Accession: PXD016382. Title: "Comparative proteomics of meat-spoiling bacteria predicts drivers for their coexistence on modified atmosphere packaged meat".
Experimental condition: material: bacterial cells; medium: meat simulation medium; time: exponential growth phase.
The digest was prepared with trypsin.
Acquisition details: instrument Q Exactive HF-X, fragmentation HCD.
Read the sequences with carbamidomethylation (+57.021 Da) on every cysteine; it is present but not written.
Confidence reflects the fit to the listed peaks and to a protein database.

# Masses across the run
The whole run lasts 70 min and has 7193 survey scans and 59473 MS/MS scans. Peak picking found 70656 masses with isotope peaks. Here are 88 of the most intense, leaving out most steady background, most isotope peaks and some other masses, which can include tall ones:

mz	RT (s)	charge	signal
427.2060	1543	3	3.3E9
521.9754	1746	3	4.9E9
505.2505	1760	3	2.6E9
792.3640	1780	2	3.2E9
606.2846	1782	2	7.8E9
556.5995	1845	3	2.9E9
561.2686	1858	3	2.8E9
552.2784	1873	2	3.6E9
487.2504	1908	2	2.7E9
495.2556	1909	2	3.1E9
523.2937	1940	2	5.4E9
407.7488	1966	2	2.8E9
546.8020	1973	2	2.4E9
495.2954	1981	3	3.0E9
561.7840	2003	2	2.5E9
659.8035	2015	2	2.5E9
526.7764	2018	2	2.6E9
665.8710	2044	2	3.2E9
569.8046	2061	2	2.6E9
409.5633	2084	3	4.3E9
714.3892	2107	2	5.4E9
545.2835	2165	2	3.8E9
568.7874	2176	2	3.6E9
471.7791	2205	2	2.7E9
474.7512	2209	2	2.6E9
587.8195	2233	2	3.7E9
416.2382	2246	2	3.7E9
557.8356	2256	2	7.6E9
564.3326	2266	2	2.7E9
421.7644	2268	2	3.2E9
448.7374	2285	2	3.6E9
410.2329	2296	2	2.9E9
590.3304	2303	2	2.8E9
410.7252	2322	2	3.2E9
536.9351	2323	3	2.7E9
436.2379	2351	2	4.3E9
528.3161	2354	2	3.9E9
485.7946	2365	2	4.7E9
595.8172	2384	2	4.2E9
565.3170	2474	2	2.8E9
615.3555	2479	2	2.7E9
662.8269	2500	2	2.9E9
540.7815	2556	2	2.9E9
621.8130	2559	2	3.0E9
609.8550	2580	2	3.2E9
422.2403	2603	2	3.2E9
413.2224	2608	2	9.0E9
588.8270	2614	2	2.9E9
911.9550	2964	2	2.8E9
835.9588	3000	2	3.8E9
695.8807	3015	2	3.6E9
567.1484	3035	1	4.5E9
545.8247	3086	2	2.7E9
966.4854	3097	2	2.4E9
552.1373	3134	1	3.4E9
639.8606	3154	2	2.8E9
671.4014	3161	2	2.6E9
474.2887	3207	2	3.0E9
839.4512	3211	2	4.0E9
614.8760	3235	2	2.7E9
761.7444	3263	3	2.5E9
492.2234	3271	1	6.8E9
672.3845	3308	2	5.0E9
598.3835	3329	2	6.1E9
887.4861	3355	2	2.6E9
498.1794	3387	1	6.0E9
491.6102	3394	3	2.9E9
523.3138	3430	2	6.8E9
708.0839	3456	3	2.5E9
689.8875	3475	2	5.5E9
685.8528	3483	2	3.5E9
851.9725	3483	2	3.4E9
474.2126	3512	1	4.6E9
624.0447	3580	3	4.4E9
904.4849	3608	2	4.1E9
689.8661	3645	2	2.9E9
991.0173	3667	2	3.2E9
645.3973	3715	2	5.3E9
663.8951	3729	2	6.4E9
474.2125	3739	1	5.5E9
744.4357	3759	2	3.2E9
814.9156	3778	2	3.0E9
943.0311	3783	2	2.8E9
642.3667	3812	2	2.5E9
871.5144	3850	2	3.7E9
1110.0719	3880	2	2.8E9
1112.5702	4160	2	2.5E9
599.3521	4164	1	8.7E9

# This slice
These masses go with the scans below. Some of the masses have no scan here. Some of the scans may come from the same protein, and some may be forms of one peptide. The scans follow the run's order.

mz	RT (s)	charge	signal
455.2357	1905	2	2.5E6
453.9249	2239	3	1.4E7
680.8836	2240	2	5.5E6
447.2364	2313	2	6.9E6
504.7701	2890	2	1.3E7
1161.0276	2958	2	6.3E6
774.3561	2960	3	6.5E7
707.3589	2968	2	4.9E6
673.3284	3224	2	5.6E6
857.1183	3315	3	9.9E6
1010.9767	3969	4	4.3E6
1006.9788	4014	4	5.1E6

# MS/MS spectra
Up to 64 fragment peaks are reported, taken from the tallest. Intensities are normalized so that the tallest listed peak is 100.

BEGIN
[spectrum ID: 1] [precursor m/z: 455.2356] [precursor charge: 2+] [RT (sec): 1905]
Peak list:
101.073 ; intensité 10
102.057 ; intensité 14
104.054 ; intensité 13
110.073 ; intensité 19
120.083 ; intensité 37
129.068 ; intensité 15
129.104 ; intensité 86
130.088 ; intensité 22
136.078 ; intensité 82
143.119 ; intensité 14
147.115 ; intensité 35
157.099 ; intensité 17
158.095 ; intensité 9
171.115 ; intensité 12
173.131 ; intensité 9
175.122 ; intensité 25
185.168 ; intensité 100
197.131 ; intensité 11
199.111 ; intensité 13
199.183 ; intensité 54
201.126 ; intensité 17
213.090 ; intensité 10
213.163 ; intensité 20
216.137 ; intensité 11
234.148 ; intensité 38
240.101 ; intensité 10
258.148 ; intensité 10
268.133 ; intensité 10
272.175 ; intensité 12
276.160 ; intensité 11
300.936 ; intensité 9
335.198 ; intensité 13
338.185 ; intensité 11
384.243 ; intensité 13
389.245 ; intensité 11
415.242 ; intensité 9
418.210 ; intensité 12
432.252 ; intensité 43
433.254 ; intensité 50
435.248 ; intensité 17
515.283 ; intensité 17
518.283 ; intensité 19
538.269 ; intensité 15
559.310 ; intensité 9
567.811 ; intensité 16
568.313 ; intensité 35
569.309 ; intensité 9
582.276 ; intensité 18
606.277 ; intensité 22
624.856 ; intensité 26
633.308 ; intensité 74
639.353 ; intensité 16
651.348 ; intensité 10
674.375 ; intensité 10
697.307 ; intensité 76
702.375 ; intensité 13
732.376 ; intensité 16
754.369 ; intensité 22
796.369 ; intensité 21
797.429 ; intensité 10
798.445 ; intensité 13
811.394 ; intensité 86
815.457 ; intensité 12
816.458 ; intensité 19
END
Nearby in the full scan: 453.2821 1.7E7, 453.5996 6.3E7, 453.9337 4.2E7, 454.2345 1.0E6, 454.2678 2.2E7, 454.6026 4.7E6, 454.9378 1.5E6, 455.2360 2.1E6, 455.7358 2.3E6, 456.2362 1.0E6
Match: LVDM[Oxidation]YPR, very high
Fragment matches:
m/z 104.054: immonium M
m/z 136.078: immonium Y
m/z 158.095: y1-NH3
m/z 175.122: y1
m/z 185.168: a2
m/z 213.163: b2
m/z 272.175: y2
m/z 418.210: y3-NH3
m/z 435.248: y3
m/z 518.283: y4-CH4SO
m/z 582.276: y4
m/z 633.308: y5-CH4SO
m/z 697.307: y5
m/z 732.376: y6-CH4SO
m/z 796.369: y6

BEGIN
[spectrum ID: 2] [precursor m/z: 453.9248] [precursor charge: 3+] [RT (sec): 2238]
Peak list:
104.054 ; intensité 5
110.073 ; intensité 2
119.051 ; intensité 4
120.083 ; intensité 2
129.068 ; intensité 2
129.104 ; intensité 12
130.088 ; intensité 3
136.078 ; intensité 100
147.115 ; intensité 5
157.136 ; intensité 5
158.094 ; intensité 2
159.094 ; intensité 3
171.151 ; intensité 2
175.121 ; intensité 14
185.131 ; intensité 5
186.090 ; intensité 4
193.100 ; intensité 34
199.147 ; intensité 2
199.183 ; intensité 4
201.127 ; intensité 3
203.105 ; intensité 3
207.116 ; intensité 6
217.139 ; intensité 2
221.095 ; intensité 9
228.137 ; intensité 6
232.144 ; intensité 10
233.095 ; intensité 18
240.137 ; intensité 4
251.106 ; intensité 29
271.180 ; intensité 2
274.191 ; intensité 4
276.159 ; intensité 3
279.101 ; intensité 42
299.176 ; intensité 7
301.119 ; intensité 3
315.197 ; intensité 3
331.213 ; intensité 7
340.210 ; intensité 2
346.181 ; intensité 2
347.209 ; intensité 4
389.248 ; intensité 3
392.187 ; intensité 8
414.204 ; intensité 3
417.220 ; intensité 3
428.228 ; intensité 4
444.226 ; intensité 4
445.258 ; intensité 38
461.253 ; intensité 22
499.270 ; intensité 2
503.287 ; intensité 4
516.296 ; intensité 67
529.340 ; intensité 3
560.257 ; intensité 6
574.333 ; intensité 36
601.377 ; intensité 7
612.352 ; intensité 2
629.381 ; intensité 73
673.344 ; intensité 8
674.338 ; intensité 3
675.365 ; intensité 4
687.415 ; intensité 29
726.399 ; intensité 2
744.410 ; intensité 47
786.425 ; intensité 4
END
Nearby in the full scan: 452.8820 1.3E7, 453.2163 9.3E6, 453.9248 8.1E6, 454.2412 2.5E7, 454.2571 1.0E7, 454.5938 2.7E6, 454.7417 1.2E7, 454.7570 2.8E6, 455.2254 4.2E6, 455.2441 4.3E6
Match: MKNDAILINTAR, very high
Fragment matches:
m/z 104.054: immonium M
m/z 158.094: y1-NH3
m/z 175.121: y1
m/z 347.209: y3
m/z 444.226: y4-NH3
m/z 461.253: y4
m/z 560.257: b5
m/z 574.333: y5
m/z 673.344: b6
m/z 687.415: y6
m/z 786.425: b7

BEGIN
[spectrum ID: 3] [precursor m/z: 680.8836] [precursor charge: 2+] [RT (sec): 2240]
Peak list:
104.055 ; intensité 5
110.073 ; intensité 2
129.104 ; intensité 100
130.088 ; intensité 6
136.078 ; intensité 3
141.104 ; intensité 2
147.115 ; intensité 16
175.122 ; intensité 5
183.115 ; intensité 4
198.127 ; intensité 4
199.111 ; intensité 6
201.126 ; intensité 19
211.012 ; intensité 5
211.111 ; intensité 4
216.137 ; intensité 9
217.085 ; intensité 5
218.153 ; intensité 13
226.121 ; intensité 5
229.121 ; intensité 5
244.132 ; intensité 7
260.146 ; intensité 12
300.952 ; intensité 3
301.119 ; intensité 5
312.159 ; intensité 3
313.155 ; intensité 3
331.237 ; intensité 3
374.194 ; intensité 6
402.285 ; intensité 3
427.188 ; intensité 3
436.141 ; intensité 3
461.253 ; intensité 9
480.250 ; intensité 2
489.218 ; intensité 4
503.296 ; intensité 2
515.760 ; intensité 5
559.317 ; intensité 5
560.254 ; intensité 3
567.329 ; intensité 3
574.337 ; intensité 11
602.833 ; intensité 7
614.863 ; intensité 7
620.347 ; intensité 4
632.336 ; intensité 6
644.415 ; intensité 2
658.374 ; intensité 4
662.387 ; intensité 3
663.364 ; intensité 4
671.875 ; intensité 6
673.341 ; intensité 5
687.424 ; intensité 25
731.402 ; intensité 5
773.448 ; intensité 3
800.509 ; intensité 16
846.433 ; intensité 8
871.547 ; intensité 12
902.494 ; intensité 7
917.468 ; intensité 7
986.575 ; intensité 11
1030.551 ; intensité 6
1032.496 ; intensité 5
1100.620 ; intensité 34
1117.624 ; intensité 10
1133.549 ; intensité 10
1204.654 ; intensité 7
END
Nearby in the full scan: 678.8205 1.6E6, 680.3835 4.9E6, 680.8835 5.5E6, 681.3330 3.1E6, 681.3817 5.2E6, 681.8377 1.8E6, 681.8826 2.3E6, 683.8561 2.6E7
Match: MKNDAILINTAR with an M+1 precursor, very high
Fragment matches:
m/z 104.055: immonium M
m/z 175.122: y1
m/z 260.146: b2
m/z 301.119: internal NDA
m/z 374.194: b3
m/z 461.253: y4
m/z 489.218: b4
m/z 560.254: b5
m/z 574.337: y5
m/z 614.863: y11^2
m/z 671.875: precursor-NH3^2
m/z 673.341: b6
m/z 687.424: y6
m/z 800.509: y7
m/z 871.547: y8
m/z 986.575: y9
m/z 1100.620: y10

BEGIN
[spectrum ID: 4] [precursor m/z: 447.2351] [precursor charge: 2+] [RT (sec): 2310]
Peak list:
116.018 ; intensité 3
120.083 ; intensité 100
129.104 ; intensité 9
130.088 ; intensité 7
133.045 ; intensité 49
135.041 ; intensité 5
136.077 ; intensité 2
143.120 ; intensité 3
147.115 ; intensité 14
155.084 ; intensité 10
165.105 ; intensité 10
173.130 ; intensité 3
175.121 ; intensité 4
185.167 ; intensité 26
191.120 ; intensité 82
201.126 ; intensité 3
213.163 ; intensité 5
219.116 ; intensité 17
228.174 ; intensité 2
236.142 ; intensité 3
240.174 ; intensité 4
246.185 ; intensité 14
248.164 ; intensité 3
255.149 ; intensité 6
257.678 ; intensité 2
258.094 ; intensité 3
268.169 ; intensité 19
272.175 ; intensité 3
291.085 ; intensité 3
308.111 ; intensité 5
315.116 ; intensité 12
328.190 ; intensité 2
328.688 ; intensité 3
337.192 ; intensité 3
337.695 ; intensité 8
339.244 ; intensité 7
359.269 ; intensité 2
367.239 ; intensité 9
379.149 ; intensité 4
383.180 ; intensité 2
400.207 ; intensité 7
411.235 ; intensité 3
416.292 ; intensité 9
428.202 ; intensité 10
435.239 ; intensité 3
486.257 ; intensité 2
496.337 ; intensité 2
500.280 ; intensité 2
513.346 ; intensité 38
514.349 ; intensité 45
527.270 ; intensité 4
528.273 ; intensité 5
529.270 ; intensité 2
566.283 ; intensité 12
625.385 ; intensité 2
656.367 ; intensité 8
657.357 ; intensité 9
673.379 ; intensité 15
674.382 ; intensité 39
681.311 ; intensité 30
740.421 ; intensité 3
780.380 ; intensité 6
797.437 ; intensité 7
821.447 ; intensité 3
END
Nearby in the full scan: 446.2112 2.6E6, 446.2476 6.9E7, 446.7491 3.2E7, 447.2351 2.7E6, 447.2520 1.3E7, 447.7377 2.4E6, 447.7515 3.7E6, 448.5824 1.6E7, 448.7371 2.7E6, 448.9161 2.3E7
Relative to scan 1, this peptide measures about 16.00 Da lighter. Shared peaks include scan 1's b2, y1, y2 and y3. Moved by the same mass: scan 1's y4 to 566.283, y5 to 681.311, y6 to 780.380.
Match: LVDMYPR, high
Fragment matches:
m/z 136.077: immonium Y
m/z 175.121: y1
m/z 185.167: a2
m/z 213.163: b2
m/z 255.149: y2-NH3
m/z 272.175: y2
m/z 328.190: b3
m/z 435.239: y3
m/z 566.283: y4
m/z 681.311: y5
m/z 780.380: y6

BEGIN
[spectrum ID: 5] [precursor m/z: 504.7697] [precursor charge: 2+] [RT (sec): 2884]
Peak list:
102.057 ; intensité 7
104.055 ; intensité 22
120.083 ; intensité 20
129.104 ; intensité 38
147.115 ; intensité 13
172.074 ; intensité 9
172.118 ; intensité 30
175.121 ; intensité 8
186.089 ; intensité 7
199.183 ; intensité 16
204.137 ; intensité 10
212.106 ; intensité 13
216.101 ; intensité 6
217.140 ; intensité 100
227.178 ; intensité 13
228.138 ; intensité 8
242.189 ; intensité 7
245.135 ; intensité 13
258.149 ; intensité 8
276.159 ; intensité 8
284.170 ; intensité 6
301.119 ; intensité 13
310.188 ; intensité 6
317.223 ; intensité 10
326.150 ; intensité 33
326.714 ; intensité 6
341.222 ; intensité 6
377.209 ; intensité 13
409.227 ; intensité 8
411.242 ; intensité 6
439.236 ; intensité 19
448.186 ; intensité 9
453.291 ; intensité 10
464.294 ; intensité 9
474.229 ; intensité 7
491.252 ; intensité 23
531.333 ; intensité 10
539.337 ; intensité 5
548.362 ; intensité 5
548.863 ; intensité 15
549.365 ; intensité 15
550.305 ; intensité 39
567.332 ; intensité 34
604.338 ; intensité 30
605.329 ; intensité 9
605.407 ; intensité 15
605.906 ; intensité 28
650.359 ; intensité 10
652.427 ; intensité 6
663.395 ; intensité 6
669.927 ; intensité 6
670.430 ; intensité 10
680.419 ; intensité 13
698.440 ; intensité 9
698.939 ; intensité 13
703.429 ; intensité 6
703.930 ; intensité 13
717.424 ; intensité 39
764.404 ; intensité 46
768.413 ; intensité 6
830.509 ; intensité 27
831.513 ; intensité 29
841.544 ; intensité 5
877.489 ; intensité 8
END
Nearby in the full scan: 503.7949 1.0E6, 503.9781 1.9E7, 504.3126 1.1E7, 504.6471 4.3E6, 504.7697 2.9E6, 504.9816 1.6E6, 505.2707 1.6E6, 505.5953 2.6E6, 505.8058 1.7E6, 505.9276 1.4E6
Match: MINADFLGK, very high
Fragment matches:
m/z 104.055: immonium M
m/z 120.083: immonium F
m/z 129.104: y1-H2O
m/z 147.115: y1
m/z 204.137: y2
m/z 217.140: a2
m/z 245.135: b2
m/z 301.119: internal NAD
m/z 317.223: y3
m/z 448.186: internal NADF
m/z 464.294: y4
m/z 650.359: y6
m/z 764.404: y7
m/z 877.489: y8
Probable second peptide in the scan: KIPNNILLLNTEK, 3+, precursor 503.98. Ions: b2 242.189, y2 276.159, y3 377.209, b4 453.291, y4 491.252, b5 567.332, y5 604.338, b6 680.419, y6 717.424, y7 830.509

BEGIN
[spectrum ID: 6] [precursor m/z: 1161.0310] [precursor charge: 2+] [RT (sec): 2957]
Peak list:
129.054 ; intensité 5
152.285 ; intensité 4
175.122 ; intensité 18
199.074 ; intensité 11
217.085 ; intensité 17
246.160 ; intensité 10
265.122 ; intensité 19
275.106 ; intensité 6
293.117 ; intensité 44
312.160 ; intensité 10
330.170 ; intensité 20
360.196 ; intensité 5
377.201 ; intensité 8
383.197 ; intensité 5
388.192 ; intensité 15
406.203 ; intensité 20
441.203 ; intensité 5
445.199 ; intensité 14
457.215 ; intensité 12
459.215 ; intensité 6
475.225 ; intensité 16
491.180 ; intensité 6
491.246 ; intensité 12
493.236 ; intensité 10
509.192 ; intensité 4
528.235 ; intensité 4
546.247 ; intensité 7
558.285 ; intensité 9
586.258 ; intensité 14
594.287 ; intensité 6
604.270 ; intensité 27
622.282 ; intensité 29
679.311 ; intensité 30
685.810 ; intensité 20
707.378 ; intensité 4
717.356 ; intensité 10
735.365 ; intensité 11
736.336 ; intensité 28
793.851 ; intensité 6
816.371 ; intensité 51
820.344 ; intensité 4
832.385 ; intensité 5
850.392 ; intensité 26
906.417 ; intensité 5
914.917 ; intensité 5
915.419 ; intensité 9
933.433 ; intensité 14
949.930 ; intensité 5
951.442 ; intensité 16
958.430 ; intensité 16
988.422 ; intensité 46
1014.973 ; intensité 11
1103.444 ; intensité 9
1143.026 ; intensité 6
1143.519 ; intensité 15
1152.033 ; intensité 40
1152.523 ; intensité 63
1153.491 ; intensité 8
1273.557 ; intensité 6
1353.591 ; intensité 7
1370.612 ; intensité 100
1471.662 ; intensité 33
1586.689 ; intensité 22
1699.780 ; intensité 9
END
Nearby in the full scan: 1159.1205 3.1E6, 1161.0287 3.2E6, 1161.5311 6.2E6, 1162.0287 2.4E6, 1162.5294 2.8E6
Match: EYLSELDTPIGDGDHGMNMAR, very high
Fragment matches:
m/z 175.122: y1
m/z 199.074: internal SE-H2O
m/z 217.085: internal SE
m/z 246.160: y2
m/z 265.122: a2
m/z 275.106: b2-H2O
m/z 293.117: b2
m/z 312.160: internal LSE-H2O
m/z 330.170: internal LSE
m/z 377.201: y3
m/z 383.197: internal PIGD
m/z 388.192: b3-H2O
m/z 406.203: b3
m/z 445.199: internal SELD
m/z 459.215: internal ELDT
m/z 475.225: b4-H2O
m/z 491.246: y4
m/z 493.236: b4
m/z 594.287: a5
m/z 604.270: b5-H2O
m/z 622.282: b5
m/z 679.311: y6
m/z 685.810: y13^2
m/z 717.356: b6-H2O
m/z 735.365: b6
m/z 736.336: y14^2
m/z 793.851: y15^2
m/z 816.371: y7
m/z 832.385: b7-H2O
m/z 850.392: b7
m/z 914.917: y17^2
m/z 915.419: y17^2 13C
m/z 933.433: b8-H2O
m/z 951.442: b8
m/z 958.430: y18^2
m/z 988.422: y9
m/z 1014.973: y19^2
m/z 1103.444: y10
m/z 1152.033: precursor-H2O^2
m/z 1152.523: precursor-NH3^2
m/z 1273.557: y12
m/z 1353.591: y13-NH3
m/z 1370.612: y13
m/z 1471.662: y14
m/z 1586.689: y15
m/z 1699.780: y16

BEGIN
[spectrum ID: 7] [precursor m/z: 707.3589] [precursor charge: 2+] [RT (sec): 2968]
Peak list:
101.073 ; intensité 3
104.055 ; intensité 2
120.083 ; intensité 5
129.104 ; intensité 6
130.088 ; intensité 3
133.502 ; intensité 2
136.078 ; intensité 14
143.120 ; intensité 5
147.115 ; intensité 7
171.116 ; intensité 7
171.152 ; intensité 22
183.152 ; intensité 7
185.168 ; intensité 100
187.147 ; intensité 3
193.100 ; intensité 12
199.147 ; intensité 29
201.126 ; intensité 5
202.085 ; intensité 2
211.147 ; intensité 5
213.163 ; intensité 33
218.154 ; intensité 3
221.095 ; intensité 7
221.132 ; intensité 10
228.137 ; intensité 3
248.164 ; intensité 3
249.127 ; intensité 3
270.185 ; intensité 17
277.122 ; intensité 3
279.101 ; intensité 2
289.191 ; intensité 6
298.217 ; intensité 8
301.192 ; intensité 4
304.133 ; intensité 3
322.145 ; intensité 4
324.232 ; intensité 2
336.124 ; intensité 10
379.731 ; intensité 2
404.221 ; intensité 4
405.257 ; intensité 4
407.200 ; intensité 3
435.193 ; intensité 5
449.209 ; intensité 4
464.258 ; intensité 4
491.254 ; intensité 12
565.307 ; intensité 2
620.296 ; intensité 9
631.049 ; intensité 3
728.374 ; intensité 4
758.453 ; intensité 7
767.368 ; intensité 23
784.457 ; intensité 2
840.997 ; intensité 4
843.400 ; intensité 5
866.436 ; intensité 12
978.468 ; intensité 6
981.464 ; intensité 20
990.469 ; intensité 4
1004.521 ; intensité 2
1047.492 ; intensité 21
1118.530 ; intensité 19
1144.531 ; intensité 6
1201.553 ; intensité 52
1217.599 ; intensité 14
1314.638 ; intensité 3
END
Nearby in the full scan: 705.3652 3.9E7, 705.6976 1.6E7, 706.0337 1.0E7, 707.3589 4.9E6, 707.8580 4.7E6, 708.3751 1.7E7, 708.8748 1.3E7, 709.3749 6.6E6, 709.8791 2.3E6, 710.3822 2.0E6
Match: VIGYDVFESDAAK, very high
Fragment matches:
m/z 120.083: immonium F
m/z 129.104: y1-H2O
m/z 130.088: y1-NH3
m/z 136.078: immonium Y
m/z 143.120: internal IG-CO
m/z 147.115: y1
m/z 171.116: internal IG
m/z 185.168: a2
m/z 193.100: internal GY-CO
m/z 201.126: y2-NH3
m/z 213.163: b2
m/z 218.154: y2
m/z 221.095: internal GY
m/z 249.127: internal FE-CO
m/z 270.185: b3
m/z 277.122: internal FE
m/z 279.101: internal YD
m/z 289.191: y3
m/z 336.124: internal GYD
m/z 404.221: y4
m/z 435.193: internal GYDV
m/z 449.209: internal IGYD
m/z 491.254: y5
m/z 620.296: y6
m/z 767.368: y7
m/z 866.436: y8
m/z 981.464: y9
m/z 1144.531: y10
m/z 1201.553: y11
m/z 1314.638: y12

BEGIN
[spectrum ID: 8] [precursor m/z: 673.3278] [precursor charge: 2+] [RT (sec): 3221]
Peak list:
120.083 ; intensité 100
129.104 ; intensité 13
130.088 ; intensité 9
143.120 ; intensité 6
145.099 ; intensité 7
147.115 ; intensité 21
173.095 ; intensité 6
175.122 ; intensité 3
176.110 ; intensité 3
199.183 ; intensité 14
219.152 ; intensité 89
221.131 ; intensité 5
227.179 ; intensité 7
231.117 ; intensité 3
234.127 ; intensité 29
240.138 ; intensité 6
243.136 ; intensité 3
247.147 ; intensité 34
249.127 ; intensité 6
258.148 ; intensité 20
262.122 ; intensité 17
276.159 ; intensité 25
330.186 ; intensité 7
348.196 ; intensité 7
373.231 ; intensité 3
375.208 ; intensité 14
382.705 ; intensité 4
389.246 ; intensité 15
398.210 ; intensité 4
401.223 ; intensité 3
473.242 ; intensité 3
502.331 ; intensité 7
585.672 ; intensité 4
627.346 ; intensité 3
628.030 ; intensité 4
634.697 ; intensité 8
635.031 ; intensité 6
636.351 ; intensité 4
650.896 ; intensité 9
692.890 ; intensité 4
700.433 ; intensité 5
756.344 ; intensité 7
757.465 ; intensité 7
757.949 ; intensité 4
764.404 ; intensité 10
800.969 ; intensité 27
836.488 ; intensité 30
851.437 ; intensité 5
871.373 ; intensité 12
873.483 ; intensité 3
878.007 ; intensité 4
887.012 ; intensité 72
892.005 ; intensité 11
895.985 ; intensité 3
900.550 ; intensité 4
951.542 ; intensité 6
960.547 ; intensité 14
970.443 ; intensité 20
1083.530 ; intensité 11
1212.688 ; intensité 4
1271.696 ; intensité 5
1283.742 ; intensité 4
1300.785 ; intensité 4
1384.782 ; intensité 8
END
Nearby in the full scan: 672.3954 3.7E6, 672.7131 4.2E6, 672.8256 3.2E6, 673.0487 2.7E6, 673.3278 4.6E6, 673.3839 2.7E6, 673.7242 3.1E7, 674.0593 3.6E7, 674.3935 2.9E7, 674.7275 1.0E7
Match: NFIVDSEMFSR with an M+1 precursor, moderate
Fragment matches:
m/z 120.083: immonium F
m/z 175.122: y1
m/z 234.127: a2
m/z 262.122: b2
m/z 375.208: b3
m/z 756.344: y6
m/z 871.373: y7
m/z 970.443: y8
m/z 1083.530: y9

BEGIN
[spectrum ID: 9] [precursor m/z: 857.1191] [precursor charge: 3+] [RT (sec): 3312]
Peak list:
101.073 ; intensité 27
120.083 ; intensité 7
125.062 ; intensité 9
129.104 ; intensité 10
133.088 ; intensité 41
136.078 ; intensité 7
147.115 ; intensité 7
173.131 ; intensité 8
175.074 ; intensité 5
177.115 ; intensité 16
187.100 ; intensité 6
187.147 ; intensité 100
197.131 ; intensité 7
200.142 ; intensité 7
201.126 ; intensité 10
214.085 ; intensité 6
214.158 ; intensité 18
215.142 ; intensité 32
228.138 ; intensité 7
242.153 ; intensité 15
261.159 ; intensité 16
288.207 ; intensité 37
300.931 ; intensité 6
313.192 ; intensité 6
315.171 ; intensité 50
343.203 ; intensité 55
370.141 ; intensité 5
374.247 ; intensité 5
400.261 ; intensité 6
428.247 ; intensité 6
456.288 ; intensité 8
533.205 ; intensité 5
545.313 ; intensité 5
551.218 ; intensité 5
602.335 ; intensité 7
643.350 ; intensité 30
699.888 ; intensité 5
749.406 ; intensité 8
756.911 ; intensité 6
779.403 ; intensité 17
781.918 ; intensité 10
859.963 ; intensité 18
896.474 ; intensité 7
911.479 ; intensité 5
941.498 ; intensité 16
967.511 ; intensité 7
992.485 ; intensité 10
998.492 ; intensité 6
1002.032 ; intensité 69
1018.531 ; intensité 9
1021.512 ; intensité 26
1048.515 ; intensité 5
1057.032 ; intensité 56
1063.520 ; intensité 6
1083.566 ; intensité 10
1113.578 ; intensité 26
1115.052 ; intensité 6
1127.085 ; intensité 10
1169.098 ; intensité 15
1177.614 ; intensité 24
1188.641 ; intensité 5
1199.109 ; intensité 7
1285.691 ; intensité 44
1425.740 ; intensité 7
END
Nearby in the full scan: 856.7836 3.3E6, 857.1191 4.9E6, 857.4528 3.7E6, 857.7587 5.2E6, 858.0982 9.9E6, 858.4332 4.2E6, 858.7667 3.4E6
Match: TIQIACYGVRPNEVAFFNNLNK with an M+1 precursor, very high
Fragment matches:
m/z 101.073: immonium Q
m/z 120.083: immonium F
m/z 129.104: y1-H2O
m/z 136.078: immonium Y
m/z 147.115: y1
m/z 187.147: a2
m/z 197.131: b2-H2O
m/z 200.142: internal NL-CO
m/z 214.158: internal IQ-CO
m/z 215.142: b2
m/z 228.138: internal NL
m/z 242.153: internal IQ
m/z 261.159: y2
m/z 313.192: internal QIA
m/z 343.203: b3
m/z 374.247: y3
m/z 456.288: b4
m/z 602.335: y5
m/z 749.406: y6
m/z 781.918: y13^2
m/z 859.963: y15^2
m/z 896.474: y7
m/z 941.498: y16^2
m/z 967.511: y8
m/z 1021.512: y17^2
m/z 1048.515: y18-NH3^2
m/z 1057.032: y18^2
m/z 1113.578: y19^2
m/z 1169.098: y20-NH3^2
m/z 1177.614: y10-H2O

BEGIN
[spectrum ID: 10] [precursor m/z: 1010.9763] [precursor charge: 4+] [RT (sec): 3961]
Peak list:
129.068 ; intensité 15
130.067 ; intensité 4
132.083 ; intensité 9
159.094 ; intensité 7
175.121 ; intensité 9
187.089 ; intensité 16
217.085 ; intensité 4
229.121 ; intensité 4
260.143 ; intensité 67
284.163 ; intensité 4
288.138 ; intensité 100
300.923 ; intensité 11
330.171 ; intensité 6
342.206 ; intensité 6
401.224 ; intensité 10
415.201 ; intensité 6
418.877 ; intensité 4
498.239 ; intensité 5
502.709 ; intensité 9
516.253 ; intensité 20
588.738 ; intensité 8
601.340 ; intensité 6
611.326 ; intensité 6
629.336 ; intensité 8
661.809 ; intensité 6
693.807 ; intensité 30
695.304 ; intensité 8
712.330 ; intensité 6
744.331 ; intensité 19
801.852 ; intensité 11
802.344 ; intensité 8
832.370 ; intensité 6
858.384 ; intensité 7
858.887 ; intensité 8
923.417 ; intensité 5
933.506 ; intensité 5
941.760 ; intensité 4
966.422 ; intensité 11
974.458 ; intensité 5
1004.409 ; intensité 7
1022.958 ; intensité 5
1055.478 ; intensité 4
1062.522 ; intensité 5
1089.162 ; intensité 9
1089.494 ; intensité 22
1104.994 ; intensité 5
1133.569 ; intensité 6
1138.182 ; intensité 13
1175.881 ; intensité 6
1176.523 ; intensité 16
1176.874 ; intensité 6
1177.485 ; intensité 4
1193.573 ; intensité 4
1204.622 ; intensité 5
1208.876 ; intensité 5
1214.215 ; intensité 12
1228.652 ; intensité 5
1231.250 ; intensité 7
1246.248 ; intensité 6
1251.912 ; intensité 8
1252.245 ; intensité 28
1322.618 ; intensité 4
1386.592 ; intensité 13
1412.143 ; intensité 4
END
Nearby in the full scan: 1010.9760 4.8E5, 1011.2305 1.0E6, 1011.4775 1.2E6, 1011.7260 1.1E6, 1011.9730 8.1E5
Match: TWLDLFTDEVNQNKEYLSELDTPIGDGDHGMNM[Oxidation]AR, low; TWLDLFTDEVNQNKEYLSELDTPIGDGDHGM[Oxidation]NMAR, low
Positional isomers that this scan does not fully resolve.
Fragment matches, assuming the first:
m/z 159.094: immonium W
m/z 175.121: y1
m/z 217.085: internal TD
m/z 229.121: internal LD
m/z 260.143: a2
m/z 288.138: b2
m/z 330.171: internal LSE
m/z 342.206: internal LDL
m/z 401.224: b3
m/z 415.201: internal WLD
m/z 498.239: b4-H2O
m/z 502.709: y9^2
m/z 516.253: b4
m/z 588.738: y11^2
m/z 601.340: a5
m/z 611.326: b5-H2O
m/z 629.336: b5
m/z 661.809: y13-CH4SO^2
m/z 693.807: y13^2
m/z 695.304: y6
m/z 712.330: y14-CH4SO^2
m/z 744.331: y14^2
m/z 801.852: y15^2
m/z 832.370: y7
m/z 858.384: y16^2
m/z 858.887: y16^2 13C
m/z 966.422: y18^2
m/z 974.458: b8-H2O
m/z 1004.409: y9
m/z 1022.958: y19^2
m/z 1055.478: y28^3
m/z 1089.162: y29^3
m/z 1089.494: y29^3 13C
m/z 1138.182: y30^3
m/z 1175.881: y31^3
m/z 1214.215: y32^3
m/z 1251.912: y33^3
m/z 1252.245: y33^3 13C
m/z 1386.592: y13

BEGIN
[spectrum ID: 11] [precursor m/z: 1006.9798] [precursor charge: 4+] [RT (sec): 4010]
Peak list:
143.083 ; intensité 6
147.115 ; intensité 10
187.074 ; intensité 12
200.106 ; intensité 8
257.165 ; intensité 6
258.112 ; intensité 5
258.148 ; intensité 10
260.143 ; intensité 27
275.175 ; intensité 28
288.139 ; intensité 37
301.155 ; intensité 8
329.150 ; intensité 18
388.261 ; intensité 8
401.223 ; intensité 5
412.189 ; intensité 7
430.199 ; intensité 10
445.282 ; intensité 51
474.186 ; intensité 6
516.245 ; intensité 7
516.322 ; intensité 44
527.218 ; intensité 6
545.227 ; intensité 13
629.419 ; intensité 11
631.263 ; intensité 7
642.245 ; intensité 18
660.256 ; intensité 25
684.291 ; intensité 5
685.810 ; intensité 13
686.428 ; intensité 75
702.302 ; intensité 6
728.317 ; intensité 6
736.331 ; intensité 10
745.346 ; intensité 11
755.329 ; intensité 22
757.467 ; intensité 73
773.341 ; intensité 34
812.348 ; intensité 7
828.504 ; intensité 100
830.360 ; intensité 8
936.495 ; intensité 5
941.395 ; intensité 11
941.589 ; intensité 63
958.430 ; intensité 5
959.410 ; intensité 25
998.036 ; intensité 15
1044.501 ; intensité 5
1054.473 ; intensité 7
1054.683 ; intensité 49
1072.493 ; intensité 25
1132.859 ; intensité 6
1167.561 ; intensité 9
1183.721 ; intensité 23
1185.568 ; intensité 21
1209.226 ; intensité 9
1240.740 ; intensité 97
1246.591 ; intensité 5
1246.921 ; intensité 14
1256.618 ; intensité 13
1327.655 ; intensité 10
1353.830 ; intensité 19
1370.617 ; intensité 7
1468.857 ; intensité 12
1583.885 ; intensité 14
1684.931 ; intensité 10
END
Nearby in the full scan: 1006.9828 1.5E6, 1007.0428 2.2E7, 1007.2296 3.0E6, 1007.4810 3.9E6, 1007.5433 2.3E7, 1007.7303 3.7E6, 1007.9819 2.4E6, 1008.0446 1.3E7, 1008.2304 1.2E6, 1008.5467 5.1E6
Against scan 6, the neutral mass is about 1703.84 Da heavier. Shared peaks include that scan's y13, y13^2, y14^2 and y18^2.
Match: TWLDLFTDEVNQNKEYLSELDTPIGDGDHGMNMAR, low
Fragment matches:
m/z 260.143: a2
m/z 288.139: b2
m/z 401.223: b3
m/z 516.245: b4
m/z 685.810: y13^2
m/z 736.331: y14^2
m/z 958.430: y18^2
m/z 1132.859: y30^3
m/z 1246.591: y33^3
m/z 1246.921: y33^3 13C
m/z 1370.617: y13
Probable second peptide in the scan: AAGETDDLGELLAAGLAGIQK, 2+, precursor 1007.04. Ions: b2 143.083, y1 147.115, b3 200.106, y2 275.175, b4 329.150, y3 388.261, b5 430.199, y4 445.282, y5 516.322, b6 545.227, b7 660.256, y7 686.428, y8 757.467, b8 773.341, y9 828.504, b9 830.360, y10 941.589, b10 959.410, y11 1054.683, b11 1072.493, y12 1183.721, y13 1240.740, b13 1256.618, b14 1327.655, y14 1353.830, y15 1468.857, y16 1583.885, y17 1684.931

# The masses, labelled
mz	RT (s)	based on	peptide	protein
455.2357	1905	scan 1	LVDM[Oxidation]YPR	Lactate dehydrogenase (A0A2R8A378)
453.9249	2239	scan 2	MKNDAILINTAR	Lactate dehydrogenase (A0A2R8A378)
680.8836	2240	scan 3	MKNDAILINTAR with an M+1 precursor	Lactate dehydrogenase (A0A2R8A378)
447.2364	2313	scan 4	LVDMYPR	Lactate dehydrogenase (A0A2R8A378)
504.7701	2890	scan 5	MINADFLGK	Lactate dehydrogenase (A0A2R8A378)
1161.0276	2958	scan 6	EYLSELDTPIGDGDHGMNMAR	dhaL
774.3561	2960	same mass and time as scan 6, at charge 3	EYLSELDTPIGDGDHGMNMAR	dhaL
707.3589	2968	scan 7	VIGYDVFESDAAK	Lactate dehydrogenase (A0A2R8A378)
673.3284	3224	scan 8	NFIVDSEMFSR with an M+1 precursor (uncertain)	Lactate dehydrogenase (A0A2R8A378), if the peptide is right
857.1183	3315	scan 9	TIQIACYGVRPNEVAFFNNLNK with an M+1 precursor	Lactate dehydrogenase (A0A2R8A378)
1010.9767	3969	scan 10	TWLDLFTDEVNQNKEYLSELDTPIGDGDHGMNM[Oxidation]AR (site uncertain)	dhaL
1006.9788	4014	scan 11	TWLDLFTDEVNQNKEYLSELDTPIGDGDHGMNMAR (uncertain)	dhaL, if the peptide is right

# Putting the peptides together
- Scans 1, 2, 3, 4, 5, 7 and 9: 5 peptides of Lactate dehydrogenase (CKN69_07240, A0A2R8A378). These scans cover residues 2-23, 172-184, 216-236 and 287-293 of its 338 residues. Scan 8 may belong here too.
- Scans 6 and 10: 2 peptides of phosphoenolpyruvate--glycerone phosphotransferase (dhaL, A0A2R8A430). These scans cover residues 8-42 of its 193 residues. Scan 11 may belong here too.